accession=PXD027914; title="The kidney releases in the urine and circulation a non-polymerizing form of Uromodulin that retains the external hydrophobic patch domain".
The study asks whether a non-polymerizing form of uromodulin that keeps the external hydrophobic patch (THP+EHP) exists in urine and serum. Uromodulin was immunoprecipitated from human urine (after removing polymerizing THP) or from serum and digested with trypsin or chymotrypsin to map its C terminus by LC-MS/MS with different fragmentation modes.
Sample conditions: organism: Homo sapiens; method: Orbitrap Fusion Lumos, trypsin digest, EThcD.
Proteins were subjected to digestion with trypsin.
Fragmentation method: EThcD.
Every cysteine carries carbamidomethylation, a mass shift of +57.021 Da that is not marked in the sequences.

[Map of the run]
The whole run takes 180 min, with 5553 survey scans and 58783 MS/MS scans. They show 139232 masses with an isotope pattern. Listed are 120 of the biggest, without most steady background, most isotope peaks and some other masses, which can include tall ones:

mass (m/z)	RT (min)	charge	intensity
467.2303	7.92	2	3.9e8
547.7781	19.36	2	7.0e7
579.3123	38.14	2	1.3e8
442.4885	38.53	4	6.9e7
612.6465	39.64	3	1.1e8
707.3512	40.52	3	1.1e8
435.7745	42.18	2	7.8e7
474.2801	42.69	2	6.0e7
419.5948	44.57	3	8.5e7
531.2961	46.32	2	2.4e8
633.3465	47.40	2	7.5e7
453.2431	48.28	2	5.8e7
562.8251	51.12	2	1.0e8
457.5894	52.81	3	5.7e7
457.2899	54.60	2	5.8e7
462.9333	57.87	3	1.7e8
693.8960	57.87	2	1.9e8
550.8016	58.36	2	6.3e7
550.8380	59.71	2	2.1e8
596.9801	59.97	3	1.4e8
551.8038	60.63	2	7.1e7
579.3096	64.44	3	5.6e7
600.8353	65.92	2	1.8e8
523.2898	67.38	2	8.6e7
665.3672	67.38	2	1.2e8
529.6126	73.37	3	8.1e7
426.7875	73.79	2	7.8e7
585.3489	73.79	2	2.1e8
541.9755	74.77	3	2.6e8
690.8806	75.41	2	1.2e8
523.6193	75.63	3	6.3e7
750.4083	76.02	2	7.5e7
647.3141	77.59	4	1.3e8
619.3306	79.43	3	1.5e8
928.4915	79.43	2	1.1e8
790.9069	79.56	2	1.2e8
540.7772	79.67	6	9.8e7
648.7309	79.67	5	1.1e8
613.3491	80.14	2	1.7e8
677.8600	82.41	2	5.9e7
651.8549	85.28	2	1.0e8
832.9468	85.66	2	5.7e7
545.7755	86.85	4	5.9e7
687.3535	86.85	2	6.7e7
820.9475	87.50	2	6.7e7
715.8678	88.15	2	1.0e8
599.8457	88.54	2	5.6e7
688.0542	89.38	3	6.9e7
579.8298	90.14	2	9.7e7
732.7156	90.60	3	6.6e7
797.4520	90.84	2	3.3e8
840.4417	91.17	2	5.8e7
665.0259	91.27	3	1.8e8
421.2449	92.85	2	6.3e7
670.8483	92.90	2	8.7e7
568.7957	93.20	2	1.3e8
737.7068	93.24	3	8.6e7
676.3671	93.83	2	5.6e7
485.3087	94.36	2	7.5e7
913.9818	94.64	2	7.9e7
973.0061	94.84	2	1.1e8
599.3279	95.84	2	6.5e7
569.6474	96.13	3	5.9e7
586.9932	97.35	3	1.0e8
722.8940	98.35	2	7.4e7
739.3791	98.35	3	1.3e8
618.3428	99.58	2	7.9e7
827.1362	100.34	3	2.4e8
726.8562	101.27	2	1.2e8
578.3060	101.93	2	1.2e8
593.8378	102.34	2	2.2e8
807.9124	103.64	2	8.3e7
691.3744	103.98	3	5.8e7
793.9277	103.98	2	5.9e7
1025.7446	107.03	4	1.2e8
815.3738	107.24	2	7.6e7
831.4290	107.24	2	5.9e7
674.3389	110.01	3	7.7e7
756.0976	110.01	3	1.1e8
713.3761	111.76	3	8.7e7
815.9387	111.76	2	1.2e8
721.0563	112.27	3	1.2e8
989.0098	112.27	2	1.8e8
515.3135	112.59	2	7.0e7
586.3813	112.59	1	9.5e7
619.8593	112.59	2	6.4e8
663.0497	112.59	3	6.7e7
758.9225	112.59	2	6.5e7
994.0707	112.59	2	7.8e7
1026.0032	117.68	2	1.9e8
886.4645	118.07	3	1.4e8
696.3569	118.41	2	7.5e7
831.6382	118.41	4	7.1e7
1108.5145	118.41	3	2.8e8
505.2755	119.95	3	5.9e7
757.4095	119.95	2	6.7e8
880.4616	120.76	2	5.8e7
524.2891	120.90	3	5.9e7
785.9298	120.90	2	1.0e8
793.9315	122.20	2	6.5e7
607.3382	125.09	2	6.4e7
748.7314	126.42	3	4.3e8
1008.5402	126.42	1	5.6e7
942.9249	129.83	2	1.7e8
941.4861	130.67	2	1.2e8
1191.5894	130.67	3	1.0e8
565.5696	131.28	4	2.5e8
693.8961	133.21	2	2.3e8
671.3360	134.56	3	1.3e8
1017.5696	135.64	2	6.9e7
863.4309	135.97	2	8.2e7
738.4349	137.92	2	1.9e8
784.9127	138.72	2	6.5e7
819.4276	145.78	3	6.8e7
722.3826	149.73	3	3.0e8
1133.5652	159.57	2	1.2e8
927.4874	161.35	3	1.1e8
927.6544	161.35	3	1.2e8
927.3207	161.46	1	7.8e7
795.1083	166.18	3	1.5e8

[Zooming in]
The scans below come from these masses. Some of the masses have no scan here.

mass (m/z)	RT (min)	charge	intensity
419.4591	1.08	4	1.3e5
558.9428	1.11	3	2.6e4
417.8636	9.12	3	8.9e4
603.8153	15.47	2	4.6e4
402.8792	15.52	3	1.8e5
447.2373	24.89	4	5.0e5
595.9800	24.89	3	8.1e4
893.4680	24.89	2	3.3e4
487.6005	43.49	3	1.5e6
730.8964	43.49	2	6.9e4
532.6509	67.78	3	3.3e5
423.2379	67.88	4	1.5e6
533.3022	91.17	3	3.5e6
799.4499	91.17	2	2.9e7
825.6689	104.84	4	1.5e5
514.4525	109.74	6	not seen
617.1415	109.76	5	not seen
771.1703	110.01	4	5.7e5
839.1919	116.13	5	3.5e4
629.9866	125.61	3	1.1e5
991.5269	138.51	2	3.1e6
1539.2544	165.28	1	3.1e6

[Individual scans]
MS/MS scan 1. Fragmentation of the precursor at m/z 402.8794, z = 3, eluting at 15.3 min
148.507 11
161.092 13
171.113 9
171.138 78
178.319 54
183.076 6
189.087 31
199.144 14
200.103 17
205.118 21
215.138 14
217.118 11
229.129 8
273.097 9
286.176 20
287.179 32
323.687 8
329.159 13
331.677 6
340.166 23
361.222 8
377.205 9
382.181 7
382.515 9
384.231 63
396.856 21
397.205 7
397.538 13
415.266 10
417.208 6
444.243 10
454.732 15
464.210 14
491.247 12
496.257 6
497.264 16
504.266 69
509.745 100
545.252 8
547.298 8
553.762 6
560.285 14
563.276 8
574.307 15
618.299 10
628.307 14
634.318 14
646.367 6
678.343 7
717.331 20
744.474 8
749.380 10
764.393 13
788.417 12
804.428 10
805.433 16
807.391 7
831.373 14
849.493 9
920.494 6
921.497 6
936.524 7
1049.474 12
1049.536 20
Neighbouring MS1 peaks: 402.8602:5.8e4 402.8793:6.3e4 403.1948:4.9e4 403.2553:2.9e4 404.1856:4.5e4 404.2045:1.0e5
Proposed sequence: AQVVDAYRER
Conf.: very strong, 99%
Peak annotations: 183.076 -> b2-NH3, 200.103 -> b2, 397.205 -> parent-NH3^3, 415.266 -> c4, 444.243 -> z3, 454.732 -> y7^2, 496.257 -> z8^2, 504.266 -> y8^2, 560.285 -> z9^2, 678.343 -> z5, 764.393 -> c7, 920.494 -> c8, 921.497 -> c8+i, 1049.536 -> c9
Probably mixed in: RAGYVVVSSDR/3 at m/z 403.55, with 464.210 -> y4, 547.298 -> b5, 563.276 -> y5, 646.367 -> b6

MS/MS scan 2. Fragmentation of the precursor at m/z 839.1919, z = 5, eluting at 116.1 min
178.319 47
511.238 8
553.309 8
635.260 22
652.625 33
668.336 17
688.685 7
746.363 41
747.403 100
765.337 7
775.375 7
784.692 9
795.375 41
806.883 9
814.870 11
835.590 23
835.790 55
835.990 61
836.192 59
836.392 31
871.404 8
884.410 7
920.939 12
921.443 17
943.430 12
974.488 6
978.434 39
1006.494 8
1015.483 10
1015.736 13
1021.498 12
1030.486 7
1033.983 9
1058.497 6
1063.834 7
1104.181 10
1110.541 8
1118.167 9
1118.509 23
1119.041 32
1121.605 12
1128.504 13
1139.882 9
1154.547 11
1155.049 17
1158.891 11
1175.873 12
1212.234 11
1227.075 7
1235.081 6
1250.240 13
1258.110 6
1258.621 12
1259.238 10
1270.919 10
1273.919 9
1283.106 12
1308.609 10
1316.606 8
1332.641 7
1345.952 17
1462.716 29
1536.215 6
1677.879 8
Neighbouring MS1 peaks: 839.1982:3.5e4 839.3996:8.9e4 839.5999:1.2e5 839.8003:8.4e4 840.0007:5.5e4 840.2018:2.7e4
Proposed sequence: HDLAVDDTHTLYVDESGSPEGLPVVFIHGGPGSGCDAQSR
Conf.: very strong, 99%
Peak annotations: 511.238 -> c9^2, 553.309 -> c5, 635.260 -> z13^2, 652.625 -> b18^3, 668.336 -> c6, 746.363 -> y22^3, 765.337 -> z15^2, 775.375 -> y23^3, 784.692 -> b22^3, 806.883 -> c14^2, 814.870 -> z16^2, 835.590 -> parent-H2O^5, 835.790 -> parent-NH3^5, 835.990 -> parent-NH3^5+i, 836.192 -> parent-NH3^5+2i, 836.392 -> parent-NH3^5+3i, 871.404 -> c15^2, 884.410 -> c8, 920.939 -> y18^2, 921.443 -> y18^2+i, 943.430 -> c17^2, 978.434 -> b18^2, 1015.483 -> b28^3, 1110.541 -> c32^3, 1119.041 -> y22^2, 1128.504 -> c21^2, 1154.547 -> z23^2, 1155.049 -> z23^2+i, 1175.873 -> z34^3, 1250.240 -> c36^3, 1270.919 -> z37^3, 1273.919 -> c37^3, 1283.106 -> c24^2, 1308.609 -> z38^3, 1316.606 -> c38^3, 1332.641 -> c25^2, 1462.716 -> c27^2, 1536.215 -> z30^2

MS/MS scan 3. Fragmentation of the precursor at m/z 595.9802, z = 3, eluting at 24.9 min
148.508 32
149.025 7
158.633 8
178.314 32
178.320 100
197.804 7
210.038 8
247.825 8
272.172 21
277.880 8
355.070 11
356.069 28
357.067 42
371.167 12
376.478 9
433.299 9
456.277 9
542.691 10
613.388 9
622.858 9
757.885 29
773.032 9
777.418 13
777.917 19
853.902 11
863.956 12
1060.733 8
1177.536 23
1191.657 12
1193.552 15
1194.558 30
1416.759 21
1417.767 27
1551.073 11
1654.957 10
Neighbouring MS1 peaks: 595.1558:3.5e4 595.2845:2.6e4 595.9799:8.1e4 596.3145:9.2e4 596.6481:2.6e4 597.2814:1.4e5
Proposed sequence: ESHQESKPLIHLDPR
Conf.: strong, 90%
Peak annotations: 272.172 -> y2, 371.167 -> c3, 757.885 -> b13^2, 777.418 -> z13^2, 777.917 -> z13^2+i, 1416.759 -> c12, 1417.767 -> c12+i

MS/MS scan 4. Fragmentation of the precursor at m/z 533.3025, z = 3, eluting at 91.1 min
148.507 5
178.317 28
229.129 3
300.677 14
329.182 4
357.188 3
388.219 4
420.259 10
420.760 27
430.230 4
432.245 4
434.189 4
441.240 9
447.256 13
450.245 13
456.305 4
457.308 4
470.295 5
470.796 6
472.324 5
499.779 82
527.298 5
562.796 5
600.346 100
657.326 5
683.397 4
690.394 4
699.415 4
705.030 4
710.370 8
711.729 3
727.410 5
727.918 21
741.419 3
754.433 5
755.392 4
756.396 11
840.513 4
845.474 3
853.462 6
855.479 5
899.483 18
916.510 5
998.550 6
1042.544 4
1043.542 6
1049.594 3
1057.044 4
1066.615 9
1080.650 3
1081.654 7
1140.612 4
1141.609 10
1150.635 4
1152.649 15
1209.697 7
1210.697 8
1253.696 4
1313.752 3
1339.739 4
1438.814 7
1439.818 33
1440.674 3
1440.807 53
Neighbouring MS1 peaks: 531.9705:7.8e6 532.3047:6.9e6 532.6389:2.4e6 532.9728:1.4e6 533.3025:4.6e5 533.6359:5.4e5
Proposed sequence: TNLTSPITAVPSLQR
Conf.: very strong, 99%
Peak annotations: 300.677 -> y5^2, 329.182 -> b3, 430.230 -> b4, 447.256 -> c4, 527.298 -> parent-H2O^3, 600.346 -> y5, 683.397 -> z6, 699.415 -> y6, 710.370 -> b7-NH3, 754.433 -> z7, 845.474 -> c8, 855.479 -> z8, 899.483 -> b9, 916.510 -> c9, 998.550 -> b10, 1152.649 -> z11, 1253.696 -> z12, 1440.807 -> c14

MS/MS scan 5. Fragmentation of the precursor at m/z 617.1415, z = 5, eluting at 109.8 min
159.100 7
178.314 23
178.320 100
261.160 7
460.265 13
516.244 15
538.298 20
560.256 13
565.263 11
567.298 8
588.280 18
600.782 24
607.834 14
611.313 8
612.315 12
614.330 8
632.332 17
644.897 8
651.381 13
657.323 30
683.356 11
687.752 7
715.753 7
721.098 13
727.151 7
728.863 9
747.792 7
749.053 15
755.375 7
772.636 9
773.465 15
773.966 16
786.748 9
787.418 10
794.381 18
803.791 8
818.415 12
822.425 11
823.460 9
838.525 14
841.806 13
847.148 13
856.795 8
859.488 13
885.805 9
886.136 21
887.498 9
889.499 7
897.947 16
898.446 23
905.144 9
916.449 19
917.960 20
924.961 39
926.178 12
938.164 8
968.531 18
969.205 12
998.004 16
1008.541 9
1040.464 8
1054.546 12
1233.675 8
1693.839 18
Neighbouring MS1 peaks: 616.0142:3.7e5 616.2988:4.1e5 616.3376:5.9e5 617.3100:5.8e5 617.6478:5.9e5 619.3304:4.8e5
Proposed sequence: YQGGHNAGHTLVIDGEKTVLHLIPSGVLR
Conf.: strong, 90%
Peak annotations: 159.100 -> z1, 560.256 -> c5, 644.897 -> z12^2, 683.356 -> c13^2, 749.053 -> c21^3, 773.465 -> z14^2, 773.966 -> z14^2+i, 786.748 -> c22^3, 803.791 -> z23^3, 838.525 -> z8, 841.806 -> z24^3, 847.148 -> y24^3, 856.795 -> c24^3, 859.488 -> z16^2, 885.805 -> c25^3, 886.136 -> c25^3+i, 887.498 -> z25^3, 897.947 -> c17^2, 898.446 -> c17^2+i, 998.004 -> c19^2, 1040.464 -> c10, 1054.546 -> c20^2

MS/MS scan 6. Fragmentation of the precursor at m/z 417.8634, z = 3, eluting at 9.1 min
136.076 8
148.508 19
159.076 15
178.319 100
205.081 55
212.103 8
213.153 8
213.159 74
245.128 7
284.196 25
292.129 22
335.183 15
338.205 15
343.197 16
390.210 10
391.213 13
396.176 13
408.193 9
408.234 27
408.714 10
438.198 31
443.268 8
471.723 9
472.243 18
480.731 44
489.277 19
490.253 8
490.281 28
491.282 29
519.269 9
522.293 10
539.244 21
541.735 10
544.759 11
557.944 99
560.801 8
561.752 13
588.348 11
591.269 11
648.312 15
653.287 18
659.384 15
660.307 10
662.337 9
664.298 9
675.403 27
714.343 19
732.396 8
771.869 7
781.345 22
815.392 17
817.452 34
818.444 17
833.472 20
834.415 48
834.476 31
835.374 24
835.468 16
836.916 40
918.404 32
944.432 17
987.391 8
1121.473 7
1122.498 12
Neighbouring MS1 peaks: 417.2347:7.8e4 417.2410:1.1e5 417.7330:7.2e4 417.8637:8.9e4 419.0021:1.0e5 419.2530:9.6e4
Proposed sequence: YQETNQHFGK
Conf.: very strong, 99%
Peak annotations: 136.076 -> immonium Y, 292.129 -> b2, 335.183 -> z3, 438.198 -> c3, 471.723 -> y8-H2O^2, 472.243 -> z4, 480.731 -> y8^2, 539.244 -> c4, 544.759 -> y9^2, 561.752 -> c9^2, 653.287 -> c5, 714.343 -> z6, 781.345 -> c6, 815.392 -> z7, 918.404 -> c7, 944.432 -> z8, 1122.498 -> c9

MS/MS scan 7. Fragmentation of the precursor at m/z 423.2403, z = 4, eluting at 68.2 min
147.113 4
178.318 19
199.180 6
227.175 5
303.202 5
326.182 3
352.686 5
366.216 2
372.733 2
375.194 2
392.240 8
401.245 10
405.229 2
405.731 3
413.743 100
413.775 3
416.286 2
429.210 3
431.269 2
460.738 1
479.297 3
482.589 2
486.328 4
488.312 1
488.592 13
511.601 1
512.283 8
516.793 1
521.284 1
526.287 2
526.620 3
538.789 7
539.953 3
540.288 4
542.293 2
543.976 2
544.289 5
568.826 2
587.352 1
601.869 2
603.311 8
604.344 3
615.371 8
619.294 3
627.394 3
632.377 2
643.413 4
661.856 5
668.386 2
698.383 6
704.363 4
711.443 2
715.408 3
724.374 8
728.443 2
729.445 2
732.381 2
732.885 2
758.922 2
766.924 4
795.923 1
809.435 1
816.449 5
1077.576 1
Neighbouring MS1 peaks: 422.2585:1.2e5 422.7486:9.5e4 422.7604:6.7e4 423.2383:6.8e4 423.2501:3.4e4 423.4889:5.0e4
Proposed sequence: LIEIERDHLADLPR
Conf.: strong, 90%
Peak annotations: 199.180 -> a2, 227.175 -> b2, 460.738 -> z8^2, 486.328 -> c4, 488.592 -> y12^3, 512.283 -> c8^2, 526.287 -> y13^3, 526.620 -> y13^3+i, 538.789 -> z9^2, 568.826 -> c9^2, 603.311 -> z10^2, 604.344 -> c10^2, 615.371 -> c5, 661.856 -> c11^2, 668.386 -> z6, 724.374 -> z12^2, 732.381 -> y12^2, 732.885 -> y12^2+i, 766.924 -> c13^2, 1077.576 -> z9+H

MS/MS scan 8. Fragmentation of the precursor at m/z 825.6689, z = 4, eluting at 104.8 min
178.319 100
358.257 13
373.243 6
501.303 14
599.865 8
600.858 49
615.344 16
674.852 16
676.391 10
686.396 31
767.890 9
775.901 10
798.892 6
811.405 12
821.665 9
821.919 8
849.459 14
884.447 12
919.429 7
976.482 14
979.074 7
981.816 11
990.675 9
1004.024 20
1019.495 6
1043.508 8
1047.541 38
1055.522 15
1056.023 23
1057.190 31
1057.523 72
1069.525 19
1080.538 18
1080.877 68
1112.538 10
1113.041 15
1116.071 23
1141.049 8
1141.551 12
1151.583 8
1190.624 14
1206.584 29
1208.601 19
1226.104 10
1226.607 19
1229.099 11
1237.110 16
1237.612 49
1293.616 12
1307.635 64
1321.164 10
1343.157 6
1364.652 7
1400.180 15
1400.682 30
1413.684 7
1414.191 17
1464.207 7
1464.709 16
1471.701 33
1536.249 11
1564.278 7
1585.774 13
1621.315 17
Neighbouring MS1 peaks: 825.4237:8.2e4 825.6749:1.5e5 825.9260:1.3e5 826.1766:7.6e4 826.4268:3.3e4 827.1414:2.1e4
Proposed sequence: none found

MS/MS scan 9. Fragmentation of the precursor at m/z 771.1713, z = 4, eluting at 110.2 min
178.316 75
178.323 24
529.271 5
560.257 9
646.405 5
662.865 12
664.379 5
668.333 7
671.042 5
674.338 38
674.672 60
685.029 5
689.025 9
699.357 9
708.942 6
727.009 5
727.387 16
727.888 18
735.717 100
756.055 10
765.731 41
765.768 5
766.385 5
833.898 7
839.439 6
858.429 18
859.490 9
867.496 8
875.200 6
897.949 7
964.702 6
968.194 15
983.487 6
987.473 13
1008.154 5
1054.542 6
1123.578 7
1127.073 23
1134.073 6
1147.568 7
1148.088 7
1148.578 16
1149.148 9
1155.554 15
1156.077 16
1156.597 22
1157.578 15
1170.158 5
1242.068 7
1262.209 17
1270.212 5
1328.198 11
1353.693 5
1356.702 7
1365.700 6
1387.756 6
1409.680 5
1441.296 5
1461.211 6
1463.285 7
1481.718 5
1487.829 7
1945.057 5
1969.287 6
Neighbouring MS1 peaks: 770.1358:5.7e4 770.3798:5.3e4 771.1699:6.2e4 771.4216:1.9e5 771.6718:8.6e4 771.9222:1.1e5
The same neutral mass as scan 5, in a different charge state and at about the same time. The peaks in common include scan 5's c5, c17^2, c20^2 and z16^2.
Proposed sequence: YQGGHNAGHTLVIDGEKTVLHLIPSGVLR
Conf.: strong, 90%
Peak annotations: 560.257 -> c5, 708.942 -> z13^2, 833.898 -> c16^2, 859.490 -> z16^2, 867.496 -> y16^2, 897.949 -> c17^2, 968.194 -> z28^3, 1054.542 -> c20^2, 1262.209 -> z24^2, 1270.212 -> y24^2, 1328.198 -> c25^2, 1356.702 -> c26^2, 1365.700 -> c13, 1387.756 -> z27^2

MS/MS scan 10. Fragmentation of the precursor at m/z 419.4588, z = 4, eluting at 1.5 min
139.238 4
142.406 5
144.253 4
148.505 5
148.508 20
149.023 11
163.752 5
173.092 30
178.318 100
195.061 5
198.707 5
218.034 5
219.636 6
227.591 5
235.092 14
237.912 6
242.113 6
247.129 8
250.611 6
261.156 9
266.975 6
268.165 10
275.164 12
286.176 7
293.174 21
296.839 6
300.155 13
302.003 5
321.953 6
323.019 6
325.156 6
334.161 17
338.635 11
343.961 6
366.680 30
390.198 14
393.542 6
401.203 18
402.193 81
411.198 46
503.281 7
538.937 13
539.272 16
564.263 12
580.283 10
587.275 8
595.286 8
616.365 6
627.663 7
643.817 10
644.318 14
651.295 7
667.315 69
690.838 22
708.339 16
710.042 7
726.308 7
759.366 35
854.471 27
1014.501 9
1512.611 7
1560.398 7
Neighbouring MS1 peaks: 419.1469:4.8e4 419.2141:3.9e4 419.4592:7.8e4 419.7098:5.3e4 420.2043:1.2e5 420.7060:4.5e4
Proposed sequence: DKEIITHCQTHHR
Conf.: very strong, 99%
Peak annotations: 261.156 -> c2, 390.198 -> c3, 503.281 -> c4, 587.275 -> z9^2, 595.286 -> y9^2, 616.365 -> c5, 643.817 -> z10^2, 644.318 -> z10^2+i, 690.838 -> c11^2, 708.339 -> z11^2, 759.366 -> c12^2, 854.471 -> c7, 1014.501 -> c8

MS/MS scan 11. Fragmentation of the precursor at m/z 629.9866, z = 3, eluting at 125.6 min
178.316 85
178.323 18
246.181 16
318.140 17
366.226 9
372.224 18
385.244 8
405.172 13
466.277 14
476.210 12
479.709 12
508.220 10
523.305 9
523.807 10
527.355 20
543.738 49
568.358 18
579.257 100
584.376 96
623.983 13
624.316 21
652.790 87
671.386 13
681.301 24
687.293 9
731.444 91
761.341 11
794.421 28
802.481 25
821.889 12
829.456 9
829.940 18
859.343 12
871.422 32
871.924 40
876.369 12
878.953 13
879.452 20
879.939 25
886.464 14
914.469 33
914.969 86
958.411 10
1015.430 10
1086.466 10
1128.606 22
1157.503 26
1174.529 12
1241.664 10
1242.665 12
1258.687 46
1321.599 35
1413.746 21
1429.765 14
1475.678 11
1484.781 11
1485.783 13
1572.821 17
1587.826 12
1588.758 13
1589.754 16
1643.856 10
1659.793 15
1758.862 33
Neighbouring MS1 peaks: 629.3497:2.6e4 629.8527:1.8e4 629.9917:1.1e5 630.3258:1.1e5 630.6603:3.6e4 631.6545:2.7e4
Proposed sequence: DNASADIGDVGAAFGPIAVK
Conf.: very strong, 99%
Peak annotations: 246.181 -> y2, 318.140 -> c3, 366.226 -> y7^2, 405.172 -> c4, 476.210 -> c5, 527.355 -> y5, 568.358 -> z6, 584.376 -> y6, 623.983 -> parent-H2O^3, 624.316 -> parent-NH3^3, 687.293 -> b7, 731.444 -> y7, 761.341 -> c8, 794.421 -> y17^2, 802.481 -> y8, 829.940 -> y18^2, 859.343 -> b9, 876.369 -> c9, 878.953 -> z19^2, 879.452 -> z19^2+i, 958.411 -> b10, 1015.430 -> b11, 1086.466 -> b12, 1128.606 -> z12, 1157.503 -> b13, 1174.529 -> c13, 1321.599 -> c14, 1413.746 -> z15, 1429.765 -> y15, 1475.678 -> c16, 1484.781 -> z16, 1485.783 -> z16+H, 1572.821 -> z17+H, 1587.826 -> y17, 1588.758 -> c17, 1589.754 -> c17+i, 1643.856 -> z18+H, 1659.793 -> c18, 1758.862 -> c19

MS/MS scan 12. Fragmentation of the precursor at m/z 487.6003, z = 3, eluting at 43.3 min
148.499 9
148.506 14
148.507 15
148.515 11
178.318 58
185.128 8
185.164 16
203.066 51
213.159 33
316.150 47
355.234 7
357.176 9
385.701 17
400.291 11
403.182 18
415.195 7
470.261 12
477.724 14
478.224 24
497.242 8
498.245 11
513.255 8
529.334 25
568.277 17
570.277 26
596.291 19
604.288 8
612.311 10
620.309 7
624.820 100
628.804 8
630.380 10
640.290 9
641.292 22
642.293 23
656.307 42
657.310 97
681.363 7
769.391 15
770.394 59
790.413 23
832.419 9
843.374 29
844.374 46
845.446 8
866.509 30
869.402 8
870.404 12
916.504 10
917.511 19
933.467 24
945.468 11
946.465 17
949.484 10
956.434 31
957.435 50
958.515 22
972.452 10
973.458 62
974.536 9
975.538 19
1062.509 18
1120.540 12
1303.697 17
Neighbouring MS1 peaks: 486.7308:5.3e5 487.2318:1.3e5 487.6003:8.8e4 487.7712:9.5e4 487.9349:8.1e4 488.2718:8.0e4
Proposed sequence: VLLGETVHEPNPR
Conf.: very strong, 99%
Peak annotations: 185.164 -> a2, 213.159 -> b2, 400.291 -> c4, 529.334 -> c5, 568.277 -> y10^2, 596.291 -> z5, 612.311 -> y5, 624.820 -> y11^2, 630.380 -> c6, 681.363 -> y12^2, 832.419 -> z7, 866.509 -> c8, 933.467 -> z8, 949.484 -> y8, 1062.509 -> z9, 1120.540 -> z10+H, 1303.697 -> c12
Probably mixed in: SDISGSMFK/2 at m/z 486.23, with 203.066 -> b2, 316.150 -> b3, 403.182 -> b4, 656.307 -> y6, 769.391 -> y7

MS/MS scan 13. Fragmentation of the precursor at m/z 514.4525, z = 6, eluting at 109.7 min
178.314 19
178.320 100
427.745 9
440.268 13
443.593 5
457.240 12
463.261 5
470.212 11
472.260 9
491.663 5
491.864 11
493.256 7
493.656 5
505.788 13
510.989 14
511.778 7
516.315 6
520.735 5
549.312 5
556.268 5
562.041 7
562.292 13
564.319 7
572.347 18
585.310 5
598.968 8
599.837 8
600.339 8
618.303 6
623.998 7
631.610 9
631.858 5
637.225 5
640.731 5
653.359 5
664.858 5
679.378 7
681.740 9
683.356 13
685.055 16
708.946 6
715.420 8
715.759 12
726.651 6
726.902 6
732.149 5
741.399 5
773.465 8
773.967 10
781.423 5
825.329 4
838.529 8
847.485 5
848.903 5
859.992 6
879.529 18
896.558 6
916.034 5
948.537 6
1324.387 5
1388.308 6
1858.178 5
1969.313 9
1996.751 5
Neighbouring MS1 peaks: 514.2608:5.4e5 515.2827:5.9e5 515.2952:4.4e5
The same neutral mass as scan 5, at another charge and at about the same time. Shared peaks include scan 5's c13^2, z8 and z14^2.
Proposed sequence: YQGGHNAGHTLVIDGEKTVLHLIPSGVLR
Conf.: strong, 90%
Peak annotations: 470.212 -> c9^2, 516.315 -> z5+H, 520.735 -> c10^2, 556.268 -> c16^3, 598.968 -> c17^3, 618.303 -> b12^2, 681.740 -> z19^3, 683.356 -> c13^2, 708.946 -> z13^2, 715.420 -> z20^3, 715.759 -> z20^3+i, 773.465 -> z14^2, 773.967 -> z14^2+i, 838.529 -> z8, 916.034 -> z17^2

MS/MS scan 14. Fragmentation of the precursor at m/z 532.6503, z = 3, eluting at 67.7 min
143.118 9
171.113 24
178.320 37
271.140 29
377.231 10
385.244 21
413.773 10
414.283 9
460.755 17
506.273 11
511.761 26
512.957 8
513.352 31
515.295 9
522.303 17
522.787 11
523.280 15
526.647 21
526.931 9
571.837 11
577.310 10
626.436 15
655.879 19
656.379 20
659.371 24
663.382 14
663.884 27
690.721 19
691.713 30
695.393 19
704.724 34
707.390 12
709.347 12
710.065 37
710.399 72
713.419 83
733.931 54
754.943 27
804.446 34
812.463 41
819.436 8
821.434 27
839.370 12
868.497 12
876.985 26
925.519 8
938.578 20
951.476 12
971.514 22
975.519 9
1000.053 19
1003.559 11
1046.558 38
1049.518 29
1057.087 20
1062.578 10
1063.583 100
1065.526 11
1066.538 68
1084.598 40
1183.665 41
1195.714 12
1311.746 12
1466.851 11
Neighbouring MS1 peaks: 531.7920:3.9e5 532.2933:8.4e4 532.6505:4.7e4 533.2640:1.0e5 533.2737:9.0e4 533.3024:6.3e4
Proposed sequence: AVVDKEQPSLVILGK
Conf.: very strong, 99%
Peak annotations: 143.118 -> a2, 171.113 -> b2, 413.773 -> y8^2, 414.283 -> z4, 513.352 -> z5, 526.647 -> parent-H2O^3, 626.436 -> z6, 655.879 -> z12^2, 656.379 -> z12^2+i, 659.371 -> c6, 663.884 -> y12^2, 713.419 -> y13^2, 733.931 -> c14^2, 754.943 -> z14^2, 938.578 -> z9, 971.514 -> c9, 1084.598 -> c10, 1183.665 -> c11, 1195.714 -> z11, 1311.746 -> z12+H, 1466.851 -> c14

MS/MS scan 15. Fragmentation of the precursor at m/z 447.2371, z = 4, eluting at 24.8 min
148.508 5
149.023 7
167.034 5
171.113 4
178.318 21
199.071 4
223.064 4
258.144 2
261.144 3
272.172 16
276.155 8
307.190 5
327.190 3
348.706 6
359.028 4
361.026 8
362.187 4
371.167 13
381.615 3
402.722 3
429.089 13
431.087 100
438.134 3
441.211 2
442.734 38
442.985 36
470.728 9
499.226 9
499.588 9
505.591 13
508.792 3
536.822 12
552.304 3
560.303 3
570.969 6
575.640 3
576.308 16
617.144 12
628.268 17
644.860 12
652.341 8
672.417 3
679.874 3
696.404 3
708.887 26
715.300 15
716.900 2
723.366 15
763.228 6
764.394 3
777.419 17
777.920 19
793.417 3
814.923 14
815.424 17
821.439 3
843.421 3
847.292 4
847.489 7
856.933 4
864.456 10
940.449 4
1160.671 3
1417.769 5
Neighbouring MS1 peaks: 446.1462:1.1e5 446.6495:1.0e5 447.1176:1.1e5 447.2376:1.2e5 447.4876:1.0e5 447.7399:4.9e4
Same neutral mass as scan 3, in a different charge state and at about the same time. The peaks in common include that scan's c3, y2 and z13^2.
Proposed sequence: ESHQESKPLIHLDPR
Conf.: very strong, 99%
Peak annotations: 199.071 -> b2-H2O, 272.172 -> y2, 371.167 -> c3, 442.734 -> parent-H2O^4, 442.985 -> parent-NH3^4, 470.728 -> c8^2, 499.226 -> c4, 505.591 -> b13^3, 536.822 -> z9^2, 628.268 -> c5, 644.860 -> z11^2, 652.341 -> c11^2, 708.887 -> c12^2, 715.300 -> c6, 716.900 -> y12^2, 777.419 -> z13^2, 777.920 -> z13^2+i, 814.923 -> c14^2, 815.424 -> c14^2+i, 847.489 -> z7, 940.449 -> c8, 1160.671 -> z10+H

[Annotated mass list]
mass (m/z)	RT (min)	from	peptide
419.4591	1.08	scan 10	DKEIITHCQTHHR
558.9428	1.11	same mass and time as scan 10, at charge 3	DKEIITHCQTHHR
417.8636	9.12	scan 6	YQETNQHFGK
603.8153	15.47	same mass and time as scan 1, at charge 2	AQVVDAYRER
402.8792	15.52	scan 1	AQVVDAYRER
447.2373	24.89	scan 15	ESHQESKPLIHLDPR
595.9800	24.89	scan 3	ESHQESKPLIHLDPR
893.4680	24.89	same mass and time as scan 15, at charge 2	ESHQESKPLIHLDPR
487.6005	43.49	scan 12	VLLGETVHEPNPR
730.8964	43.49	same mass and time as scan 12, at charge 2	VLLGETVHEPNPR
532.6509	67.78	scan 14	AVVDKEQPSLVILGK
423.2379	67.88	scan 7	LIEIERDHLADLPR
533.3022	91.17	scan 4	TNLTSPITAVPSLQR
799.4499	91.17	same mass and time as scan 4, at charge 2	TNLTSPITAVPSLQR
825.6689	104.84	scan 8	unknown
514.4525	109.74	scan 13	YQGGHNAGHTLVIDGEKTVLHLIPSGVLR
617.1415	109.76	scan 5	YQGGHNAGHTLVIDGEKTVLHLIPSGVLR
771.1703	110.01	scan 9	YQGGHNAGHTLVIDGEKTVLHLIPSGVLR
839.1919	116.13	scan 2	HDLAVDDTHTLYVDESGSPEGLPVVFIHGGPGSGCDAQSR
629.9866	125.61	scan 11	DNASADIGDVGAAFGPIAVK
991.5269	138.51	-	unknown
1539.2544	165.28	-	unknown